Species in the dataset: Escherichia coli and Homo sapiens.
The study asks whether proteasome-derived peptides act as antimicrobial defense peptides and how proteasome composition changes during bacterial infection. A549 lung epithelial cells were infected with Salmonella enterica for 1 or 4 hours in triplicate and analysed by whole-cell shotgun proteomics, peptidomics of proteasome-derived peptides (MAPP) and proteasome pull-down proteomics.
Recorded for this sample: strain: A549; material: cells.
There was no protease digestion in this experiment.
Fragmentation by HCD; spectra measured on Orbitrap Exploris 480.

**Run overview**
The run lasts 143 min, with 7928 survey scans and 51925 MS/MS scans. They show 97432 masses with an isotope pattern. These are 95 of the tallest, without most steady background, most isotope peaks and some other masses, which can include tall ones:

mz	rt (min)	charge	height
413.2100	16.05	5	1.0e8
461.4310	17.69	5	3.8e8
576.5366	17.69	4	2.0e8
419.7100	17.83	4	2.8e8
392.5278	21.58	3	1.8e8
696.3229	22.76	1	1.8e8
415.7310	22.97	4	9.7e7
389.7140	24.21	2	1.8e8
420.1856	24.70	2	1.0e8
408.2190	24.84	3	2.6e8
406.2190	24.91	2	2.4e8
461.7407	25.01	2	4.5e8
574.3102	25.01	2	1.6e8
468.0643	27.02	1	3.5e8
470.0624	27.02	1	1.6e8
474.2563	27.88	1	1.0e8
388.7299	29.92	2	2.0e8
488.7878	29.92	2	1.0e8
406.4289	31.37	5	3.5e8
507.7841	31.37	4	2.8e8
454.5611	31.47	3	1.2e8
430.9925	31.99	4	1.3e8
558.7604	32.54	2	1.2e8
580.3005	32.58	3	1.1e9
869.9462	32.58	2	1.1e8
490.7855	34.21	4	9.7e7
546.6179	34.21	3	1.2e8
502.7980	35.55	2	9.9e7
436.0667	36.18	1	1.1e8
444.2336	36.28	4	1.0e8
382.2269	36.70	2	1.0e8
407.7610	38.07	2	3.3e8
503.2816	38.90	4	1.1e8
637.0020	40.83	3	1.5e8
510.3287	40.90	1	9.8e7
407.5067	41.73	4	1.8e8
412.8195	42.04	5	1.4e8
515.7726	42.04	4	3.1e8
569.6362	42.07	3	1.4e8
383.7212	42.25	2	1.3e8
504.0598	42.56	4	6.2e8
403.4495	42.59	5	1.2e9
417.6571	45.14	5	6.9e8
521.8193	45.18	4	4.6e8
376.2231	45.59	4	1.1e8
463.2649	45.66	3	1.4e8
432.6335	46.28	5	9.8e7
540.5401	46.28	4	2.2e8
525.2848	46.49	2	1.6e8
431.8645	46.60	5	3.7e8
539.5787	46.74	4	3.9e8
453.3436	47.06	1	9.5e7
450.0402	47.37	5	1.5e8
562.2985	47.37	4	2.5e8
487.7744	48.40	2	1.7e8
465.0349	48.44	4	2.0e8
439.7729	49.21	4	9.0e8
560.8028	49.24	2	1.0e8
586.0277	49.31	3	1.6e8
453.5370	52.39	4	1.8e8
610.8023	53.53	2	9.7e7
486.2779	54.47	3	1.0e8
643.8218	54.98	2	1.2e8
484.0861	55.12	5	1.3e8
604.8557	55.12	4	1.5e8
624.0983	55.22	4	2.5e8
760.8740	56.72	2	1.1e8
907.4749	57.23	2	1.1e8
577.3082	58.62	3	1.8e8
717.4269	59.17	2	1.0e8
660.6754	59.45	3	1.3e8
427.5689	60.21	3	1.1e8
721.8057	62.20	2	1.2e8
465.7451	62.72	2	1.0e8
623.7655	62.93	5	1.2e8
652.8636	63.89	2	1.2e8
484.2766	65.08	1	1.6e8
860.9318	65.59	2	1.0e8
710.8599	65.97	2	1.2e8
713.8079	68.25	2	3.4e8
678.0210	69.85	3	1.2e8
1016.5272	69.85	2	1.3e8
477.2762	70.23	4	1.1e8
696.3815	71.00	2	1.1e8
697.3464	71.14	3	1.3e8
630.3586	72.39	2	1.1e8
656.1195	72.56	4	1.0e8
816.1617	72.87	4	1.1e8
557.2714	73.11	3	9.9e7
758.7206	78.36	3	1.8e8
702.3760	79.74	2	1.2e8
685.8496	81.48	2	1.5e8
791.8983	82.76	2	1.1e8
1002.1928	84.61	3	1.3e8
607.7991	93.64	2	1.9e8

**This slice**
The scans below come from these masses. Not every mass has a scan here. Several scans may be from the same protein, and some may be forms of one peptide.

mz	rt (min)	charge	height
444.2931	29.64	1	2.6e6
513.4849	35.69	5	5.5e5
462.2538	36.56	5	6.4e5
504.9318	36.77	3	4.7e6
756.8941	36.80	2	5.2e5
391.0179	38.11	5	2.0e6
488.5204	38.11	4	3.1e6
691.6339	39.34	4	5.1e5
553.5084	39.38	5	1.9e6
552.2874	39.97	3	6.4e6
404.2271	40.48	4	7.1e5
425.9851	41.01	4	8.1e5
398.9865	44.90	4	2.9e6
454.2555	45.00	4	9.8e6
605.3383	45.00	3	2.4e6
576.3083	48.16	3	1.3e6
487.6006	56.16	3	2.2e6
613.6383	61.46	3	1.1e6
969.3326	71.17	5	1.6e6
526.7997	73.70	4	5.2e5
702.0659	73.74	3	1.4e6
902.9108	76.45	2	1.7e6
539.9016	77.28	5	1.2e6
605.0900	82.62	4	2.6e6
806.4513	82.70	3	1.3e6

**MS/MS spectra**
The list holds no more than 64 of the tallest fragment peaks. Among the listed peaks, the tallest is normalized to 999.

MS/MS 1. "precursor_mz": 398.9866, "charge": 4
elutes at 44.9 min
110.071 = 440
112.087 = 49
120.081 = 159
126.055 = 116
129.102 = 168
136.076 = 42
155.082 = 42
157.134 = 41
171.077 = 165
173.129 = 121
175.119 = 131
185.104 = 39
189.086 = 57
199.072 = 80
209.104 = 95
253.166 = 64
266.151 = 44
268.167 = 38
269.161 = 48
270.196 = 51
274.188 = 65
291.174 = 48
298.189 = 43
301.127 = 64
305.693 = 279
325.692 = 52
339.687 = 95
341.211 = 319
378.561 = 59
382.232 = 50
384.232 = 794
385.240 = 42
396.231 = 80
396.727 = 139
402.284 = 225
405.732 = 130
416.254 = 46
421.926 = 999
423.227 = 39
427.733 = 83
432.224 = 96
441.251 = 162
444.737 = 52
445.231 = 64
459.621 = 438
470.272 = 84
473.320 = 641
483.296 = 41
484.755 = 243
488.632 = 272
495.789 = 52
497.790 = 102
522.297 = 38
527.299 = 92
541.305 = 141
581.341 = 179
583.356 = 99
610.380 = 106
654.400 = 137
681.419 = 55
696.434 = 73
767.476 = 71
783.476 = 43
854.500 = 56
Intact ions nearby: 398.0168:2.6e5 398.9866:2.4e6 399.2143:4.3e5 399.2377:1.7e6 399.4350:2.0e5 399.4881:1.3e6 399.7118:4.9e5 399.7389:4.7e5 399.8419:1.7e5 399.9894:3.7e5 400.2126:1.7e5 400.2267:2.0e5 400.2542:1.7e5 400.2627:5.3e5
Peaks accounted for: 175.12 (y1) | 274.19 (y2) | 402.28 (y3) | 473.32 (y4) | 610.38 (y5) | 305.69 (y5^2) | 681.42 (y6) | 341.21 (y6^2) | 405.73 (y7^2) | 441.25 (y8^2) | 497.79 (y9^2) | 384.23 (y10^3) | 421.93 (y11^3) | 459.62 (y12^3) | 488.63 (y13^3) | 783.48 (b7) | 396.73 (y7-H2O^2) | 199.07 (b2-H2O) | 581.34 (b5-H2O) | 291.17 (b5-H2O^2) | 189.09 (a2) | 209.10 (internal-AH) | 470.27 (internal-RLAE) | 110.07 (imm(H)) | 112.09 (imm(R-NH3))
Peptide: ESLIRLAEAHAKVR - 99%

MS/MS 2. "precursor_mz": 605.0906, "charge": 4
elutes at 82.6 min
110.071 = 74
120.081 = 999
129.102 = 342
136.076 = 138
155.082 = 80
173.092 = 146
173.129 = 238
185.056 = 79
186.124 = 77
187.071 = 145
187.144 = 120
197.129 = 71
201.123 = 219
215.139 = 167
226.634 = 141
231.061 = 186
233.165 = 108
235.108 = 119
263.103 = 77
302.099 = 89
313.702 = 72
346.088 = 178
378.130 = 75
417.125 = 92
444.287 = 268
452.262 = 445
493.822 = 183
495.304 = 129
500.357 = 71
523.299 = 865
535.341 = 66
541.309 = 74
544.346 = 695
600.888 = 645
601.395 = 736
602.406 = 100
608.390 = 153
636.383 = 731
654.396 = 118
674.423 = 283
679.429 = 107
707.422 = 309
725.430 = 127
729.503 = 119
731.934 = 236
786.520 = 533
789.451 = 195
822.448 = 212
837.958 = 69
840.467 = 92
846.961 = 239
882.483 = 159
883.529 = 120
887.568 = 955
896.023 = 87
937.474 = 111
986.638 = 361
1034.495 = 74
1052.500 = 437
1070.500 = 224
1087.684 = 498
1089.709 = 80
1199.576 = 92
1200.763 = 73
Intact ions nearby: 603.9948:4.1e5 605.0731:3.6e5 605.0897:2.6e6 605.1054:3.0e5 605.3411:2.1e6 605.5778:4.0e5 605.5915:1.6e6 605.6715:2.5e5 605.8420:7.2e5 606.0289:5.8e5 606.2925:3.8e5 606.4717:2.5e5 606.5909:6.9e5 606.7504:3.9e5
Peaks accounted for: 500.36 (y4) | 729.50 (y6) | 786.52 (y7) | 887.57 (y8) | 444.29 (y8^2) | 986.64 (y9) | 493.82 (y9^2) | 1087.68 (y10) | 544.35 (y10^2) | 1200.76 (y11) | 600.89 (y11^2) | 674.42 (y12^2) | 731.93 (y13^2) | 789.45 (y14^2) | 846.96 (y15^2) | 882.48 (y16^2) | 541.31 (b5) | 654.40 (b6) | 725.43 (b7) | 840.47 (b8) | 1070.50 (b10) | 535.34 (y10-H2O^2) | 837.96 (y15-H2O^2) | 452.26 (b4-H2O) | 226.63 (b4-H2O^2) | 523.30 (b5-H2O) | 636.38 (b6-H2O) | 707.42 (b7-H2O) | 822.45 (b8-H2O) | 937.47 (b9-H2O) | 1052.50 (b10-H2O) | 1199.58 (b11-H2O) | 173.09 (a2) | 173.13 (internal-TV-CO) | 186.12 (internal-GK) | 187.07 (internal-AD) | 187.14 (internal-LT-CO) | 197.13 (internal-LT-H2O) | 201.12 (internal-TV) | 215.14 (internal-LT) | 231.06 (internal-DD) | 235.11 (internal-DF-CO) | 263.10 (internal-DF) | 302.10 (internal-ADD) | 346.09 (internal-DDD) | 378.13 (internal-DDF) | 417.13 (internal-ADDD) | 120.08 (imm(F))
Peptide: EALRALADDDFLTVTGKTVRLL - 99%

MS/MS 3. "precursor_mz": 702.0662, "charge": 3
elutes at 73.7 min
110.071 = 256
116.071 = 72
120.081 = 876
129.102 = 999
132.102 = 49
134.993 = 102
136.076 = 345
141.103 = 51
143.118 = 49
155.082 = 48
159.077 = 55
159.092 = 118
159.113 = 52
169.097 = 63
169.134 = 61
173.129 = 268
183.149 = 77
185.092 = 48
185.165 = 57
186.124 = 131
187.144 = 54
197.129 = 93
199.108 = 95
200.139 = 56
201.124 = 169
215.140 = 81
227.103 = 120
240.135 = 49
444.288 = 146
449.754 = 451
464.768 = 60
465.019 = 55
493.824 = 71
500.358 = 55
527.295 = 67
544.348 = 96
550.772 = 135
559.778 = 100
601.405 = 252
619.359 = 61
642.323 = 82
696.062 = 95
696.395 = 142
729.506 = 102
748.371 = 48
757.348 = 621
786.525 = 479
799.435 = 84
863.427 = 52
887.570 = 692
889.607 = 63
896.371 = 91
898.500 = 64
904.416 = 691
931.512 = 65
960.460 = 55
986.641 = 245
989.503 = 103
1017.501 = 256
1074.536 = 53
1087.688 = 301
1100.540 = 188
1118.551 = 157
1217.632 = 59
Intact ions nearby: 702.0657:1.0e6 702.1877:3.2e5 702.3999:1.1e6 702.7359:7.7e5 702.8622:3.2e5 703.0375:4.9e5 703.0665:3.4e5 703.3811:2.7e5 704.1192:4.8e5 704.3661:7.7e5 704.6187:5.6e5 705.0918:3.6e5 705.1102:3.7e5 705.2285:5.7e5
Relative to scan 2, the neutral mass is about 313.16 Da lighter. The peaks in common include that scan's y6, y7, y8, y8^2, y9, y9^2, y10 and y10^2. Shifted by that mass: that scan's b10 to 757.35 (b7 here).
Peaks accounted for: 132.10 (y1) | 500.36 (y4) | 601.41 (y5) | 729.51 (y6) | 786.53 (y7) | 887.57 (y8) | 444.29 (y8^2) | 986.64 (y9) | 493.82 (y9^2) | 1087.69 (y10) | 544.35 (y10^2) | 527.30 (b5) | 642.32 (b6) | 757.35 (b7) | 904.42 (b8) | 1017.50 (b9) | 1118.55 (b10) | 559.78 (b10^2) | 1100.54 (b10-H2O) | 550.77 (b10-H2O^2) | 989.50 (a9) | 696.06 (precursor-H2O^3) | 696.40 (precursor-NH3^3) | 159.08 (internal-TG) | 173.13 (internal-TV-CO) | 186.12 (internal-GK) | 187.14 (internal-LT-CO) | 197.13 (internal-LT-H2O) | 201.12 (internal-TV) | 215.14 (internal-LT) | 120.08 (imm(F))
Peptide: RALADDDFLTVTGKTVRLL - 99%

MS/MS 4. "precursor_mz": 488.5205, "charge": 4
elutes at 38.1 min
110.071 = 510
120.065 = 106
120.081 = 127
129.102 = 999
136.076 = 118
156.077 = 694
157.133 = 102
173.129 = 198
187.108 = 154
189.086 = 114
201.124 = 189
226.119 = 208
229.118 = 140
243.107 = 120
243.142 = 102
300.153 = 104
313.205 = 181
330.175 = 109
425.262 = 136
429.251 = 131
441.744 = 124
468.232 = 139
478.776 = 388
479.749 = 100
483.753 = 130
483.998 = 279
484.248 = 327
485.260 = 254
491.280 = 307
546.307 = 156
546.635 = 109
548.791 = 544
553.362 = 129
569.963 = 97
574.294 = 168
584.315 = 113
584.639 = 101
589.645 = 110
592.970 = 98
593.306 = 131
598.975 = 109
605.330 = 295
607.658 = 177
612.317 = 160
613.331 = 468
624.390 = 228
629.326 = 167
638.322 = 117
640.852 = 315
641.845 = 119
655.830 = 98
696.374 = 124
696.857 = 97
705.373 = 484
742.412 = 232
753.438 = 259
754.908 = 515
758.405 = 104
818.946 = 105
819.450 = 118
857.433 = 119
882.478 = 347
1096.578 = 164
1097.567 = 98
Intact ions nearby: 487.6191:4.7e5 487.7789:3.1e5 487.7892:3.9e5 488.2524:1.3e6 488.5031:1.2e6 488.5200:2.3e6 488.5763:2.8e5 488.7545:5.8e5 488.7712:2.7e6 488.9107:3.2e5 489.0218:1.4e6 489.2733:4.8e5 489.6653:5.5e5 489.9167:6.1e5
Peaks accounted for: 156.08 (y1) | 425.26 (y3) | 553.36 (y4) | 624.39 (y5) | 753.44 (y6) | 882.48 (y7) | 441.74 (y7^2) | 491.28 (y8^2) | 1096.58 (y9) | 548.79 (y9^2) | 605.33 (y10^2) | 640.85 (y11^2) | 705.37 (y12^2) | 754.91 (y13^2) | 818.95 (y14^2) | 546.31 (y14^3) | 584.32 (y15^3) | 613.33 (y16^3) | 201.12 (b2) | 742.41 (b7) | 696.37 (y12-H2O^2) | 696.86 (y12-NH3^2) | 655.83 (b12-NH3^2) | 173.13 (a2) | 229.12 (internal-VE) | 300.15 (internal-VEA) | 330.18 (internal-SNK) | 110.07 (imm(H)) | 819.45 (y14^2+i)
Peptide: LSNKVEAIDVEEAKRLH - 99%

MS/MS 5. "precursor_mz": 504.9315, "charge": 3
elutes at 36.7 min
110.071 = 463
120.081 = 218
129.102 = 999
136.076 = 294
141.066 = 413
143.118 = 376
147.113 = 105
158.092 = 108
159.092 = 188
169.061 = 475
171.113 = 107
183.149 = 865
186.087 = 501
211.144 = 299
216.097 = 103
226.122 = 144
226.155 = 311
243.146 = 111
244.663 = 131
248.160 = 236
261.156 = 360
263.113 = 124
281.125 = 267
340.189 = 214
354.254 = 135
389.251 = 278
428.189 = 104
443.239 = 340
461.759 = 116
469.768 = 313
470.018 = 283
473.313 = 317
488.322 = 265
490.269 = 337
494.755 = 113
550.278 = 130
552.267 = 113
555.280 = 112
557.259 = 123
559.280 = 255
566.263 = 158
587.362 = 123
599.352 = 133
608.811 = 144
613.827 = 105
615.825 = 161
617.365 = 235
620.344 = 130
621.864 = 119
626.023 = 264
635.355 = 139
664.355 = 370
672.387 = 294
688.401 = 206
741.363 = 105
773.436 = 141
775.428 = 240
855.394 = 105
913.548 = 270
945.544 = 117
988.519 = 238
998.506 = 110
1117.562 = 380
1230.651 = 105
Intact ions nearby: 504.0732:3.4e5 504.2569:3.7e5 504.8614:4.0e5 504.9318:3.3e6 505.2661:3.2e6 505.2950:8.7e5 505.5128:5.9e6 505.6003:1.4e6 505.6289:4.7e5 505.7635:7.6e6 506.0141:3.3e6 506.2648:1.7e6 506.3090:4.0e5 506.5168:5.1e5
Peaks accounted for: 248.16 (y2) | 473.31 (y4) | 587.36 (y5) | 773.44 (y6) | 988.52 (y8) | 494.76 (y8^2) | 1117.56 (y9) | 559.28 (y9^2) | 1230.65 (y10) | 615.83 (y10^2) | 664.36 (y11^2) | 443.24 (y11^3) | 186.09 (b2) | 550.28 (y9-H2O^2) | 169.06 (b2-NH3) | 158.09 (a2) | 340.19 (internal-PIE) | 555.28 (internal-PIESQ) | 159.09 (imm(W))
Peptide: ANPIESQWNPKKT - 99%

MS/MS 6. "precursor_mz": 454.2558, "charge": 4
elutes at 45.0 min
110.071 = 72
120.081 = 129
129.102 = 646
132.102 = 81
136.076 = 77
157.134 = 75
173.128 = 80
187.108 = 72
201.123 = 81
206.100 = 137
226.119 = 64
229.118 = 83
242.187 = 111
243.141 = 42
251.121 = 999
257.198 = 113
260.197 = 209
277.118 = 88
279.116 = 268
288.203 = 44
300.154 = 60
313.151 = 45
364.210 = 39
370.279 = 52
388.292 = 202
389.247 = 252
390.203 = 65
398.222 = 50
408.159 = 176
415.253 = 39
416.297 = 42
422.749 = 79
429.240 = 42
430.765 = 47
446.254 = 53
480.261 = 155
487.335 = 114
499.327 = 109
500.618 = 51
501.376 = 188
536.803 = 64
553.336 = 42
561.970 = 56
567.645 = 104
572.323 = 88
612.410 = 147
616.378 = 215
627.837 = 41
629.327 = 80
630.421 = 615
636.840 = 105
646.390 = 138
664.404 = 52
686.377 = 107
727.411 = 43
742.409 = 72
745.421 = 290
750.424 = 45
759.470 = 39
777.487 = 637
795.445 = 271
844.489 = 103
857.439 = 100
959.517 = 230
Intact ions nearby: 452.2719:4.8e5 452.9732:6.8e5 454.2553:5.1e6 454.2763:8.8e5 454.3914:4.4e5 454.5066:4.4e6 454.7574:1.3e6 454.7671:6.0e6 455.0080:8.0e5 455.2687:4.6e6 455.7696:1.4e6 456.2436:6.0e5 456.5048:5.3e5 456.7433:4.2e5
Relative to scan 4, this peptide measures about 137.06 Da lighter. The peaks in common include scan 4's b2 and b7. Shifted by that mass: scan 4's y3 to 288.20 (y2 here), y4 to 416.30 (y3 here), y5 to 487.34 (y4 here), y6 to 616.38 (y5 here), y7 to 745.42 (y6 here).
Peaks accounted for: 132.10 (y1) | 288.20 (y2) | 416.30 (y3) | 487.34 (y4) | 616.38 (y5) | 745.42 (y6) | 844.49 (y7) | 422.75 (y7^2) | 959.52 (y8) | 480.26 (y8^2) | 536.80 (y9^2) | 572.32 (y10^2) | 636.84 (y11^2) | 686.38 (y12^2) | 750.42 (y13^2) | 500.62 (y13^3) | 567.65 (y15^3) | 201.12 (b2) | 742.41 (b7) | 727.41 (y6-H2O) | 364.21 (y6-H2O^2) | 627.84 (y11-H2O^2) | 173.13 (a2) | 300.15 (internal-VEA)
Peptide: LSNKVEAIDVEEAKRL - 99%

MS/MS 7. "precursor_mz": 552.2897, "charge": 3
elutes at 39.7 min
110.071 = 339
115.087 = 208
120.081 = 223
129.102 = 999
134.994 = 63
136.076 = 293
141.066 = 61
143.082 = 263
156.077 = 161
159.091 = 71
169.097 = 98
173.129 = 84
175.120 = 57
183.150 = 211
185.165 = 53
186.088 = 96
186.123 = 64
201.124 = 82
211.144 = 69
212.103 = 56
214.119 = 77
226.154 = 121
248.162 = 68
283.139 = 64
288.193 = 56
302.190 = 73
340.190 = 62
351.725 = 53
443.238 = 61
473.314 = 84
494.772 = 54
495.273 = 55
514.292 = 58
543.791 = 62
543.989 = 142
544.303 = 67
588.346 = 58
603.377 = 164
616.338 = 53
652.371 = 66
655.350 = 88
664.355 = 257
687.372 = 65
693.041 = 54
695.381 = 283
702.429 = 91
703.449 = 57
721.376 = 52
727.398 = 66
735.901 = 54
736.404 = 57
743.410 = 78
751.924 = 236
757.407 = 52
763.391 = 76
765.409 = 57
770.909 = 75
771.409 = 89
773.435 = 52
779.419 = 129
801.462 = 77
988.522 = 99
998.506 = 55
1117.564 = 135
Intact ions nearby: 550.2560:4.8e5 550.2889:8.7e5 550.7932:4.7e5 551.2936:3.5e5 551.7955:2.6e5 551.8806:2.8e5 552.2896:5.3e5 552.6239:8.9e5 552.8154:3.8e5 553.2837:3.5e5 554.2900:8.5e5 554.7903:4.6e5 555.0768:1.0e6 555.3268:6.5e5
Relative to scan 5, this peptide measures about 142.07 Da heavier. Recurring here: that scan's y2, y4, y6, y8, y9 and y11^2.
Peaks accounted for: 248.16 (y2) | 473.31 (y4) | 773.44 (y6) | 988.52 (y8) | 1117.56 (y9) | 664.36 (y11^2) | 721.38 (y12^2) | 143.08 (b2) | 214.12 (b3) | 655.35 (y11-H2O^2) | 115.09 (a2) | 186.12 (a3) | 283.14 (internal-ANP) | 340.19 (internal-PIE) | 159.09 (imm(W))
Peptide: AAANPIESQWNPKKT - 99%

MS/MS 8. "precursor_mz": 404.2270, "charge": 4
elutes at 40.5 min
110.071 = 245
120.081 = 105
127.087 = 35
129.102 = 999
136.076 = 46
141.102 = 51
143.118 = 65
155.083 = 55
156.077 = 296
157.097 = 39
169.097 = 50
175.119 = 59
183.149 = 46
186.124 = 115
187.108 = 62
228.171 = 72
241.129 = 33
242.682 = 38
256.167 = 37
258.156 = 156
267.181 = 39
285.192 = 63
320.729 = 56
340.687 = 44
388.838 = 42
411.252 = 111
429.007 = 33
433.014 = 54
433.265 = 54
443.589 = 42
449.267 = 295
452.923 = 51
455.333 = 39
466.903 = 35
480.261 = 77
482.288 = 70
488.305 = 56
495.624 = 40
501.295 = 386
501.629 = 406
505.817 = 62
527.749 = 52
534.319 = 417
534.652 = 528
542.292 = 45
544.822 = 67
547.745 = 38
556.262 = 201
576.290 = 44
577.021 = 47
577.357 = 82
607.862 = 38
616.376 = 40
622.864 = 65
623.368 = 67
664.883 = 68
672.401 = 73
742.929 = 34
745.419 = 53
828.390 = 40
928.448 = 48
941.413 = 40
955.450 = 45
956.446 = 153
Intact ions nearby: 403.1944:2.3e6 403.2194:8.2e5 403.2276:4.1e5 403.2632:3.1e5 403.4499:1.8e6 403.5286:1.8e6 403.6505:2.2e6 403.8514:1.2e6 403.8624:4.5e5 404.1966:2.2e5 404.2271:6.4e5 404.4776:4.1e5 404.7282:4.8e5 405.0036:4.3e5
Compared with scan 6, the neutral mass is about 200.12 Da lighter. Shared peaks include that scan's y5, y6 and y8^2. Moved by the same mass: that scan's b7 to 542.29 (b5 here).
Peaks accounted for: 616.38 (y5) | 745.42 (y6) | 480.26 (y8^2) | 542.29 (b5)
Peptide: NKVEAIDVEEAKRL - 90%

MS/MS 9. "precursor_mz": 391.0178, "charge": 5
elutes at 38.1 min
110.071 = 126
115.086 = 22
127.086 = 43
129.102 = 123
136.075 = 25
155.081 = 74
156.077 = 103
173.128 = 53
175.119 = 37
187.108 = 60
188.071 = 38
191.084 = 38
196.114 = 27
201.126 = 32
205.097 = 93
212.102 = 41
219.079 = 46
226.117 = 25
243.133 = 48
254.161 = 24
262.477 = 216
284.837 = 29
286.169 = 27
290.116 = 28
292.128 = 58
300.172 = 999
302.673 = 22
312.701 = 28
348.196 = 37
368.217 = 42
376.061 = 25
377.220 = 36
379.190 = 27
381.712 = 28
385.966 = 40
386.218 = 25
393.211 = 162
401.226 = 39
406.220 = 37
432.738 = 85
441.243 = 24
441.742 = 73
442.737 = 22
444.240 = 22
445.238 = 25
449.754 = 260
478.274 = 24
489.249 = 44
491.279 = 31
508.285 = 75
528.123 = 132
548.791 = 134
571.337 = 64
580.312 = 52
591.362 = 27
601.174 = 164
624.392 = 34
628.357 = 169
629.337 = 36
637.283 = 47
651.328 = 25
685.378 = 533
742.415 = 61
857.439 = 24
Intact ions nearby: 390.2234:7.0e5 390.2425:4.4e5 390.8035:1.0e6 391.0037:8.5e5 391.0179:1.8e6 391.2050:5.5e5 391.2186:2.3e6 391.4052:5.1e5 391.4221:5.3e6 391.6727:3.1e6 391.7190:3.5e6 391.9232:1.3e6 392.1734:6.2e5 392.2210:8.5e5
The same neutral mass as scan 4, in a different charge state and at about the same time. The peaks in common include that scan's b2, b7, y1, y5, y7^2, y8^2 and y9^2.
Peaks accounted for: 156.08 (y1) | 624.39 (y5) | 312.70 (y5^2) | 377.22 (y6^2) | 441.74 (y7^2) | 491.28 (y8^2) | 548.79 (y9^2) | 201.13 (b2) | 742.42 (b7) | 368.22 (y6-H2O^2) | 432.74 (y7-H2O^2) | 173.13 (a2) | 110.07 (imm(H))
Peptide: LSNKVEAIDVEEAKRLH - 99%

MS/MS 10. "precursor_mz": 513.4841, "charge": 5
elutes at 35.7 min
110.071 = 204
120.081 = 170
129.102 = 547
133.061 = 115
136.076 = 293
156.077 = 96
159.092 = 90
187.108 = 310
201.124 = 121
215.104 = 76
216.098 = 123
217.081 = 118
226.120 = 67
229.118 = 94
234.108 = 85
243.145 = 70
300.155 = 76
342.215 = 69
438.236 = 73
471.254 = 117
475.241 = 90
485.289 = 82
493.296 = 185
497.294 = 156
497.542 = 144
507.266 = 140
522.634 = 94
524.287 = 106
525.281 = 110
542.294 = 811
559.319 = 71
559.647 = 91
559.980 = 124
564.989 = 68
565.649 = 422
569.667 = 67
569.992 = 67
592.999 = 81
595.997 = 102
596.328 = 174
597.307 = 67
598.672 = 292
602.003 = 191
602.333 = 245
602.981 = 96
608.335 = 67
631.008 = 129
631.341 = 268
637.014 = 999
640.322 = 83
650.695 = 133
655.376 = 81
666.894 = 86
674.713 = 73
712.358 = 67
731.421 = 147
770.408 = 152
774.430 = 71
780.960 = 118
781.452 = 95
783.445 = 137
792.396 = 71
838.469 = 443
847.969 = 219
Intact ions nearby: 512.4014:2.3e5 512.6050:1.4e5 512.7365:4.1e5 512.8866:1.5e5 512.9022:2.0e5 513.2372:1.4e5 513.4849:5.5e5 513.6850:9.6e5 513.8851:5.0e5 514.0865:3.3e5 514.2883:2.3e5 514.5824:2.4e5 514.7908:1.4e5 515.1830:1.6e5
Peaks accounted for: 234.11 (y2) | 783.45 (y13^2) | 522.63 (y13^3) | 847.97 (y14^2) | 565.65 (y14^3) | 598.67 (y15^3) | 637.01 (y16^3) | 674.71 (y17^3) | 774.43 (y20^3) | 243.15 (b2) | 342.22 (b3) | 471.25 (b4) | 542.29 (b5) | 655.38 (b6) | 770.41 (b7) | 216.10 (y2-H2O) | 217.08 (y2-NH3) | 226.12 (b2-NH3) | 524.29 (b5-H2O) | 187.11 (internal-DV-CO) | 201.12 (internal-VE-CO) | 215.10 (internal-DV) | 229.12 (internal-VE) | 300.16 (internal-VEA) | 110.07 (imm(H))
Peptide: NKVEAIDVEEAKRLHREALKQS - 90%

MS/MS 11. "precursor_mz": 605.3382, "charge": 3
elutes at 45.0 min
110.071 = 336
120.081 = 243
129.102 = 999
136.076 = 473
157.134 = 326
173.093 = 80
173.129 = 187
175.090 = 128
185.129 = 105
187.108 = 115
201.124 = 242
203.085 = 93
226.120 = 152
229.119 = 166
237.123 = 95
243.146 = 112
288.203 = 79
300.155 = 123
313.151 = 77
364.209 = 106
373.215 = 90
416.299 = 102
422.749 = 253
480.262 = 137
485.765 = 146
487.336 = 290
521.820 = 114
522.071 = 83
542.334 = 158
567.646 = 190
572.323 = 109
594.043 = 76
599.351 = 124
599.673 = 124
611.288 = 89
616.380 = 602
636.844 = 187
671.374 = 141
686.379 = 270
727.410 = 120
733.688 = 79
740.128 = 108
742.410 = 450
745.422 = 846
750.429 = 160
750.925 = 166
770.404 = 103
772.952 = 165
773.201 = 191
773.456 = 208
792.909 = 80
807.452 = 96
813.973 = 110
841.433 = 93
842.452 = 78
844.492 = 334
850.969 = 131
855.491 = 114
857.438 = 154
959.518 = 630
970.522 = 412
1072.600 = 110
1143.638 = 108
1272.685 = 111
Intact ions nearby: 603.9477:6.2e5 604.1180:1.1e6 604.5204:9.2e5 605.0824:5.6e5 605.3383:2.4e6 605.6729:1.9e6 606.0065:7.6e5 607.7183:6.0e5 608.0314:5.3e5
The same neutral mass as scan 6, in a different charge state and at about the same time. Recurring here: scan 6's y7^2, y8, y8^2, y10^2, y11^2, y12^2, y13^2 and y15^3.
Peaks accounted for: 288.20 (y2) | 416.30 (y3) | 487.34 (y4) | 616.38 (y5) | 745.42 (y6) | 373.22 (y6^2) | 844.49 (y7) | 422.75 (y7^2) | 959.52 (y8) | 480.26 (y8^2) | 1072.60 (y9) | 1143.64 (y10) | 572.32 (y10^2) | 1272.69 (y11) | 636.84 (y11^2) | 686.38 (y12^2) | 750.43 (y13^2) | 807.45 (y14^2) | 850.97 (y15^2) | 567.65 (y15^3) | 201.12 (b2) | 542.33 (b5) | 671.37 (b6) | 742.41 (b7) | 855.49 (b8) | 970.52 (b9) | 485.77 (b9^2) | 599.35 (y5-NH3) | 727.41 (y6-H2O) | 364.21 (y6-H2O^2) | 842.45 (y15-NH3^2) | 173.13 (a2) | 157.13 (internal-AI-CO) | 185.13 (internal-AI) | 229.12 (internal-VE) | 243.15 (internal-NK) | 300.16 (internal-VEA) | 750.93 (y13^2+i)
Peptide: LSNKVEAIDVEEAKRL - 99%

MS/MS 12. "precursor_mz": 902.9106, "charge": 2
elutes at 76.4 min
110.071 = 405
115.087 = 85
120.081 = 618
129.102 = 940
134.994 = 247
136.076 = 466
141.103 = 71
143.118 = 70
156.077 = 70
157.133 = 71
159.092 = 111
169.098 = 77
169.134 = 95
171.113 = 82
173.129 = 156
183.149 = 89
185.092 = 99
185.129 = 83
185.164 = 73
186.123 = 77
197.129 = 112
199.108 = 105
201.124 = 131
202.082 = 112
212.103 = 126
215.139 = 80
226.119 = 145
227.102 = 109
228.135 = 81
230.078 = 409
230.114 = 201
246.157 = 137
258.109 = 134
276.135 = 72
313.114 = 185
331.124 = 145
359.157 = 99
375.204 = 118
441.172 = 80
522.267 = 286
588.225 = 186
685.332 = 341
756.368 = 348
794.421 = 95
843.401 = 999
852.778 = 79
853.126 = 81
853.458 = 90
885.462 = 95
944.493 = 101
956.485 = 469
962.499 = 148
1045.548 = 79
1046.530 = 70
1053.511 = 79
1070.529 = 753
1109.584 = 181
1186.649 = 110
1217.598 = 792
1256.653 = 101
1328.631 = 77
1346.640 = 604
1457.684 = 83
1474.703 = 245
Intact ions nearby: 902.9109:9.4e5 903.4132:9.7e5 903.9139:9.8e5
Peaks accounted for: 246.16 (y2) | 375.20 (y3) | 522.27 (y4) | 685.33 (y5) | 756.37 (y6) | 843.40 (y7) | 956.49 (y8) | 1070.53 (y9) | 1217.60 (y10) | 1346.64 (y11) | 1474.70 (y12) | 230.08 (b2) | 331.12 (b3) | 588.23 (b5) | 1053.51 (y9-NH3) | 1328.63 (y11-H2O) | 1457.68 (y12-NH3) | 313.11 (b3-H2O) | 441.17 (b4-H2O) | 202.08 (a2) | 173.13 (internal-LS-CO) | 201.12 (internal-LS) | 212.10 (internal-TQ-H2O) | 228.14 (internal-NL) | 230.11 (internal-TQ) | 258.11 (internal-QE) | 359.16 (internal-TQE) | 120.08 (imm(F)) | 136.08 (imm(Y))
Peptide: NDTQEFNLSAYFERA - 99%

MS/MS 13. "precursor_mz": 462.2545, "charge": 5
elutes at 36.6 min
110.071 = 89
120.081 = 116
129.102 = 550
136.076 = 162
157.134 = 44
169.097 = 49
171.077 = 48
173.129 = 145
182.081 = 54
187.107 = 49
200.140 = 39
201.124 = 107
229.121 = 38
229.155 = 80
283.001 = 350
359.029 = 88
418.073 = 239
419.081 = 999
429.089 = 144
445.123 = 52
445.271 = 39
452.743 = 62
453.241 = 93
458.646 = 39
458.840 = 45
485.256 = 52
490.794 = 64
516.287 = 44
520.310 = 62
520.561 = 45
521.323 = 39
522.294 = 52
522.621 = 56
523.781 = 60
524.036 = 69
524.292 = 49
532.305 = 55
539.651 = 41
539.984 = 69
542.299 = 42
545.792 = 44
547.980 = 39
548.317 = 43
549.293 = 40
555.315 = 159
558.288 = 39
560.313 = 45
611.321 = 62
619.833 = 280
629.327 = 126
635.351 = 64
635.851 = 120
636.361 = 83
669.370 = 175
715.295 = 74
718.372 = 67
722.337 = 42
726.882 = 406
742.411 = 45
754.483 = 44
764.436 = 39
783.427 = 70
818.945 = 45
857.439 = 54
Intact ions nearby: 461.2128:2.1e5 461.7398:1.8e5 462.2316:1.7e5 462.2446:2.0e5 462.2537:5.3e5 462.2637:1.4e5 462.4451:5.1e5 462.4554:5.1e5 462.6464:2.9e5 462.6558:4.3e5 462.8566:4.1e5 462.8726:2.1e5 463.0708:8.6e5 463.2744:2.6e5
Relative to scan 4, the neutral mass is about 356.18 Da heavier. Recurring here: scan 4's b2 and b7. Moved by the same mass, divided by the ion's charge: scan 4's y7^2 to 619.83 (y10^2 here), y8^2 to 669.37 (y11^2 here), y9^2 to 726.88 (y12^2 here), y10^2 to 783.43 (y13^2 here), y11^2 to 818.95 (y14^2 here).
Peaks accounted for: 490.79 (y8^2) | 555.32 (y9^2) | 619.83 (y10^2) | 669.37 (y11^2) | 726.88 (y12^2) | 783.43 (y13^2) | 522.62 (y13^3) | 818.95 (y14^2) | 201.12 (b2) | 742.41 (b7) | 611.32 (y10-NH3^2) | 718.37 (y12-NH3^2) | 173.13 (a2) | 110.07 (imm(H))
Peptide: LSNKVEAIDVEEAKRLHREA - 90%

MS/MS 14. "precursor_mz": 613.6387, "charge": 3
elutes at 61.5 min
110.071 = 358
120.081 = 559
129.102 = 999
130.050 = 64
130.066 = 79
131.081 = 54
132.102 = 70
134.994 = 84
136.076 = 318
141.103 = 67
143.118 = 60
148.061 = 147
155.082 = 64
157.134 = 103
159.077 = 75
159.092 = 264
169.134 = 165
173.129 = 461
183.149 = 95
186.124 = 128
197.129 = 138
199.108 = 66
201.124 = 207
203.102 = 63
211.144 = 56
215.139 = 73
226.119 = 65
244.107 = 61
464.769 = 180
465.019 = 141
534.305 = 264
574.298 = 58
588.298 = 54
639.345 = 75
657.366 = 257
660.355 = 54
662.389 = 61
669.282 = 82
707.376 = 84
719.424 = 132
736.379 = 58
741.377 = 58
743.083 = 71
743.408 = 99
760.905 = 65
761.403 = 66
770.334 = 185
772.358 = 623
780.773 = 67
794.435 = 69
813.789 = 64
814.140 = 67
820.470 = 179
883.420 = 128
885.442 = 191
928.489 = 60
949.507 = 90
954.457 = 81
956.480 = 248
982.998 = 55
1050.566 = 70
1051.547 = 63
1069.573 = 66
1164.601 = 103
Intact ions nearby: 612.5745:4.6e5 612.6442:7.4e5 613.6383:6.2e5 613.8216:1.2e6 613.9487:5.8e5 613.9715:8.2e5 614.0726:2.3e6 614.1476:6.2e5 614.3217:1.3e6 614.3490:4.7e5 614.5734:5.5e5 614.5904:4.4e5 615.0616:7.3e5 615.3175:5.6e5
Peaks accounted for: 148.06 (y1) | 669.28 (y5) | 770.33 (y6) | 883.42 (y7) | 954.46 (y8) | 772.36 (b7) | 885.44 (b8) | 956.48 (b9) | 1069.57 (b10) | 707.38 (b13^2) | 130.05 (y1-H2O) | 1051.55 (b10-H2O) | 201.12 (a2) | 928.49 (a9) | 120.08 (imm(F))
Peptide: DIRGQSDIAITKDMFE - 90%

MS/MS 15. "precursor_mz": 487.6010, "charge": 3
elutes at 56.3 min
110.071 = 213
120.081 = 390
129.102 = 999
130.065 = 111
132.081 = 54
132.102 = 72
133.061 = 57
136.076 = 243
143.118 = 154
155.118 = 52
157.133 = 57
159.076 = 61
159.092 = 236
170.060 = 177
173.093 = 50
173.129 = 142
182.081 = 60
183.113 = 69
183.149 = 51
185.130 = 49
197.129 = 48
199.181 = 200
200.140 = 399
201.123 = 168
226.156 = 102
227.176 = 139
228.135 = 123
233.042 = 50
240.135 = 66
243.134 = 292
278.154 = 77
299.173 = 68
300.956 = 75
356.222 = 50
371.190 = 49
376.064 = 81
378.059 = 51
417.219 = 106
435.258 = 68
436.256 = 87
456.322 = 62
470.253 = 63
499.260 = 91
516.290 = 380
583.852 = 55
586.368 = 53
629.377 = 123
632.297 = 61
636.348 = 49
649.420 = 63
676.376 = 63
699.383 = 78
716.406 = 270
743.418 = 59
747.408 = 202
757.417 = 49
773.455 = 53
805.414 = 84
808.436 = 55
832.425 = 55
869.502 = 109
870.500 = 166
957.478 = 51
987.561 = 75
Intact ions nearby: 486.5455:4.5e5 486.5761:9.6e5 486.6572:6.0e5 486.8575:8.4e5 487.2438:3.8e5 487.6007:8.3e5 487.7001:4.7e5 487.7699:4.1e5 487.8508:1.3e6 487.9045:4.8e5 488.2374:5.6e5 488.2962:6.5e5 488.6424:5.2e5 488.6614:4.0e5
Peaks accounted for: 133.06 (y1) | 417.22 (y3) | 516.29 (y4) | 629.38 (y5) | 716.41 (y6) | 987.56 (y9) | 832.43 (b8) | 499.26 (y4-NH3) | 699.38 (y6-NH3)
Peptide: MDVKSALSIVRQN - 99%

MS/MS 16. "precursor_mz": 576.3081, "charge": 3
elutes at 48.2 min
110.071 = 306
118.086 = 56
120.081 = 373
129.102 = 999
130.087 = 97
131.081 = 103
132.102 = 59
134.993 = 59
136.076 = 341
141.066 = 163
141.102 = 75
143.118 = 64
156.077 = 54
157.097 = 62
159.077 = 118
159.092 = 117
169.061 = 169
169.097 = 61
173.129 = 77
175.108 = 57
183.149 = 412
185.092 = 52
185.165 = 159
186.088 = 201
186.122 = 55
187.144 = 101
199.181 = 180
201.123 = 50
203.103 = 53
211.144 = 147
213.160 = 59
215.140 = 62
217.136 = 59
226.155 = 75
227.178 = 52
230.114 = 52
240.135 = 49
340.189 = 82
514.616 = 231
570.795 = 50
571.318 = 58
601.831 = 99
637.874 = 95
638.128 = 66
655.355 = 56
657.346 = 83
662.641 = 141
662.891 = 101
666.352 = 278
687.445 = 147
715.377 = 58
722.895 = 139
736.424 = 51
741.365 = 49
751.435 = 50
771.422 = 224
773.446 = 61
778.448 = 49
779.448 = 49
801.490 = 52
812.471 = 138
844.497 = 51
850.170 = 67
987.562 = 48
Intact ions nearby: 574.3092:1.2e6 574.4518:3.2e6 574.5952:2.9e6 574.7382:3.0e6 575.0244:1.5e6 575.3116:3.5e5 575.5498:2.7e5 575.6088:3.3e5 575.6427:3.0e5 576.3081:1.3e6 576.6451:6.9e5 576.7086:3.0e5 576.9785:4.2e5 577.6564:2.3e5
Against scan 5, the neutral mass is about 214.13 Da heavier. Shared peaks include scan 5's b2. Moved by the same mass, divided by the ion's charge: that scan's y4 to 687.45 (y6 here), y5 to 801.49 (y7 here), y6 to 987.56 (y8 here), y8^2 to 601.83 (y10^2 here), y9^2 to 666.35 (y11^2 here).
Peaks accounted for: 132.10 (y1) | 687.45 (y6) | 801.49 (y7) | 987.56 (y8) | 601.83 (y10^2) | 666.35 (y11^2) | 722.90 (y12^2) | 771.42 (y13^2) | 514.62 (y13^3) | 186.09 (b2) | 215.14 (y2-H2O) | 657.35 (y11-H2O^2) | 169.06 (b2-NH3) | 340.19 (internal-PIE) | 159.09 (imm(W))
Peptide: ANPIESQWNPKKTTI - 99%

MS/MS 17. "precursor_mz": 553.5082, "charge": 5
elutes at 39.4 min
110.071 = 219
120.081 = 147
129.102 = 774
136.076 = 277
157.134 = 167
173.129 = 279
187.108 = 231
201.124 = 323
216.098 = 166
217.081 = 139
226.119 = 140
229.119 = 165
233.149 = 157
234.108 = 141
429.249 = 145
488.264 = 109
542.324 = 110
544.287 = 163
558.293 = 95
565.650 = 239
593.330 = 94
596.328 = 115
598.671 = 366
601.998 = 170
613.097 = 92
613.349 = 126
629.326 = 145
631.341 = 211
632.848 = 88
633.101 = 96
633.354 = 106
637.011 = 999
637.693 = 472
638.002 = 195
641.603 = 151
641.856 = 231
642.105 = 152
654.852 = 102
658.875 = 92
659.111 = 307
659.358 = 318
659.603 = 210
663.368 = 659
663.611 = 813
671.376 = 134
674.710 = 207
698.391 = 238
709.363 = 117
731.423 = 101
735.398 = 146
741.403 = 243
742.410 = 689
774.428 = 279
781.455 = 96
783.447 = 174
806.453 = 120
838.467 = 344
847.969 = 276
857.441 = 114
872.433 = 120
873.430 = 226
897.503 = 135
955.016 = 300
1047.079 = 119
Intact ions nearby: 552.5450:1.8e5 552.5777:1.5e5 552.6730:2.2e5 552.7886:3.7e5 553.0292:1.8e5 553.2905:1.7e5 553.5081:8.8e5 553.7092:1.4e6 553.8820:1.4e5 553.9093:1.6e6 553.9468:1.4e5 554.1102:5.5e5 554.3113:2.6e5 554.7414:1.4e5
Relative to scan 10, this peptide measures about 200.12 Da heavier. The peaks in common include that scan's y2, y13^2, y14^2, y14^3, y15^3, y16^3, y17^3 and y20^3. Moved by the same mass: scan 10's b3 to 542.32 (b5 here), b4 to 671.38 (b6 here), b5 to 742.41 (b7 here).
Peaks accounted for: 234.11 (y2) | 783.45 (y13^2) | 847.97 (y14^2) | 565.65 (y14^3) | 897.50 (y15^2) | 598.67 (y15^3) | 955.02 (y16^2) | 637.01 (y16^3) | 674.71 (y17^3) | 1047.08 (y18^2) | 698.39 (y18^3) | 741.40 (y19^3) | 774.43 (y20^3) | 201.12 (b2) | 542.32 (b5) | 671.38 (b6) | 742.41 (b7) | 216.10 (y2-H2O) | 217.08 (y2-NH3) | 838.47 (b8-NH3) | 173.13 (a2) | 229.12 (internal-VE) | 429.25 (internal-SNKV) | 110.07 (imm(H))
Peptide: LSNKVEAIDVEEAKRLHREALKQS - 90%

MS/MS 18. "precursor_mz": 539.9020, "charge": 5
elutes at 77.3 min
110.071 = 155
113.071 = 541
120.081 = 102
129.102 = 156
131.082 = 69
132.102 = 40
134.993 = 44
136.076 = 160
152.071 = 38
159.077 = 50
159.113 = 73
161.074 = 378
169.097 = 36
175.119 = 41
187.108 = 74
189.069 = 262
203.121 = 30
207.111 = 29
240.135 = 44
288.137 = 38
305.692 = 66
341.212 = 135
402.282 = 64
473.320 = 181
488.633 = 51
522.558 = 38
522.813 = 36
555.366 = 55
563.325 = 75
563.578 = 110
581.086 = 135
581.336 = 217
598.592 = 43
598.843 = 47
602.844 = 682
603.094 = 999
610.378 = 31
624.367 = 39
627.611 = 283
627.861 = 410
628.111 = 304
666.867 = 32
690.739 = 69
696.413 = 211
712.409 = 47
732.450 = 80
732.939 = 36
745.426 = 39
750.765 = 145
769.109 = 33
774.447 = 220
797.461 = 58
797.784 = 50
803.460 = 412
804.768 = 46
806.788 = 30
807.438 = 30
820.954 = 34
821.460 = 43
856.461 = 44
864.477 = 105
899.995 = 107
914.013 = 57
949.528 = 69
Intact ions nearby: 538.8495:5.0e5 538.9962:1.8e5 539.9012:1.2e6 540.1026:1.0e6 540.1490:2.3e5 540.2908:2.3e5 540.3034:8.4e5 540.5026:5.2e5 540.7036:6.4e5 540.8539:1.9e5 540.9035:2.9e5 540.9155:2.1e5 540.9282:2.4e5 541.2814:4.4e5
Compared with scan 1, the neutral mass is about 1102.56 Da heavier. The peaks in common include that scan's y1, y3, y4, y5, y5^2, y6^2 and y13^3.
Peaks accounted for: 175.12 (y1) | 402.28 (y3) | 473.32 (y4) | 610.38 (y5) | 305.69 (y5^2) | 341.21 (y6^2) | 732.45 (y13^2) | 488.63 (y13^3) | 696.41 (y18^3) | 750.77 (y19^3) | 774.45 (y20^3) | 803.46 (y21^3) | 189.07 (b2) | 288.14 (b3) | 864.48 (y8-NH3) | 161.07 (a2) | 110.07 (imm(H)) | 136.08 (imm(Y))
Peptide: GMVSAYPRQLESLIRLAEAHAKVR - 90%

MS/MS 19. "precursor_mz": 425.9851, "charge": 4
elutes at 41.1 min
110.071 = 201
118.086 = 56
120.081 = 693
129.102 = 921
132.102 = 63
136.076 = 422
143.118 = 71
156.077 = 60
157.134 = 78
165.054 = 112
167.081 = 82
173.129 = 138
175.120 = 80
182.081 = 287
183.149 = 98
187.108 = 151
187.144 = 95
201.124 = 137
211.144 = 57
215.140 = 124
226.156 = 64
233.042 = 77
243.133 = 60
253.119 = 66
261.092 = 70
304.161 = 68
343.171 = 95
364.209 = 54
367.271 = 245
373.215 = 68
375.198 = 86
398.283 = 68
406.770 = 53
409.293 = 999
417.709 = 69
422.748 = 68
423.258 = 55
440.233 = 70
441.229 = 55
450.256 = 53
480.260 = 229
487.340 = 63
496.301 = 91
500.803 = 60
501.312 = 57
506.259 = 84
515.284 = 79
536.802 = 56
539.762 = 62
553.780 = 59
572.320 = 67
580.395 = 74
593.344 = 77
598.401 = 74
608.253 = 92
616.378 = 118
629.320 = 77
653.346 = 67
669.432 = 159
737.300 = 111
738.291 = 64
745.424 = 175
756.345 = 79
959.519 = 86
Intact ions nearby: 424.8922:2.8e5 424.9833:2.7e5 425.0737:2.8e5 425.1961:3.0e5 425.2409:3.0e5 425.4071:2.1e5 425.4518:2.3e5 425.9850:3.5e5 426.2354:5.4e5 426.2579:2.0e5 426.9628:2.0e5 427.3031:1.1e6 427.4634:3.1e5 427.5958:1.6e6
Relative to scan 8, the neutral mass is about 87.03 Da heavier. The peaks in common include that scan's y5, y6 and y8^2. Shifted by that mass: that scan's b5 to 629.32 (b6 here).
Peaks accounted for: 132.10 (y1) | 487.34 (y4) | 616.38 (y5) | 745.42 (y6) | 373.22 (y6^2) | 422.75 (y7^2) | 959.52 (y8) | 480.26 (y8^2) | 536.80 (y9^2) | 572.32 (y10^2) | 629.32 (b6) | 364.21 (y6-H2O^2)
Peptide: SNKVEAIDVEEAKRL - 90%

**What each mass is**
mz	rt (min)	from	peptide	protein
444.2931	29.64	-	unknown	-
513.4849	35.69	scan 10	NKVEAIDVEEAKRLHREALKQS	MCM4
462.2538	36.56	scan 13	LSNKVEAIDVEEAKRLHREA	MCM4
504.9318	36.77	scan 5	ANPIESQWNPKKT	MCM4
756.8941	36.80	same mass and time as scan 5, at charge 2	ANPIESQWNPKKT	MCM4
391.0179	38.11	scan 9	LSNKVEAIDVEEAKRLH	MCM4
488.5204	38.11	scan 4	LSNKVEAIDVEEAKRLH	MCM4
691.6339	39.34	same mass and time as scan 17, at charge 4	LSNKVEAIDVEEAKRLHREALKQS	MCM4
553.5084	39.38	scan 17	LSNKVEAIDVEEAKRLHREALKQS	MCM4
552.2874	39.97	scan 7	AAANPIESQWNPKKT	MCM4
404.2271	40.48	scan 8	NKVEAIDVEEAKRL	MCM4
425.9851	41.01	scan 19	SNKVEAIDVEEAKRL	MCM4
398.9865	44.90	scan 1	ESLIRLAEAHAKVR	MCM4
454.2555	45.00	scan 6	LSNKVEAIDVEEAKRL	MCM4
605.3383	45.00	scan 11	LSNKVEAIDVEEAKRL	MCM4
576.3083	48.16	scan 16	ANPIESQWNPKKTTI	MCM4
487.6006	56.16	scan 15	MDVKSALSIVRQN	DUSP3
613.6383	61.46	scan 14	DIRGQSDIAITKDMFE	MCM4
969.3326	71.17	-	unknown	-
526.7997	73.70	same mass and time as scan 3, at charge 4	RALADDDFLTVTGKTVRLL	MCM4
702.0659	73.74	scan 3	RALADDDFLTVTGKTVRLL	MCM4
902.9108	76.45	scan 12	NDTQEFNLSAYFERA	DUSP3
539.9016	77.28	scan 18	GMVSAYPRQLESLIRLAEAHAKVR	MCM4
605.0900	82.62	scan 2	EALRALADDDFLTVTGKTVRLL	MCM4
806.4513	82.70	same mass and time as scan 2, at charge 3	EALRALADDDFLTVTGKTVRLL	MCM4

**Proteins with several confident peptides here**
- Scans 1, 2, 3, 4, 5, 6, 7, 8, 9, 10, 11, 13, 14, 16, 17, 18 and 19: 15 peptides of DNA replication licensing factor MCM4 (MCM4, P33991). These scans cover residues 615-631, 725-772 and 826-863 of its 863 residues.
- Scans 12 and 15: 2 peptides of Dual specificity protein phosphatase 3 (DUSP3, P51452). These scans cover residues 91-105 and 145-157 of its 185 residues.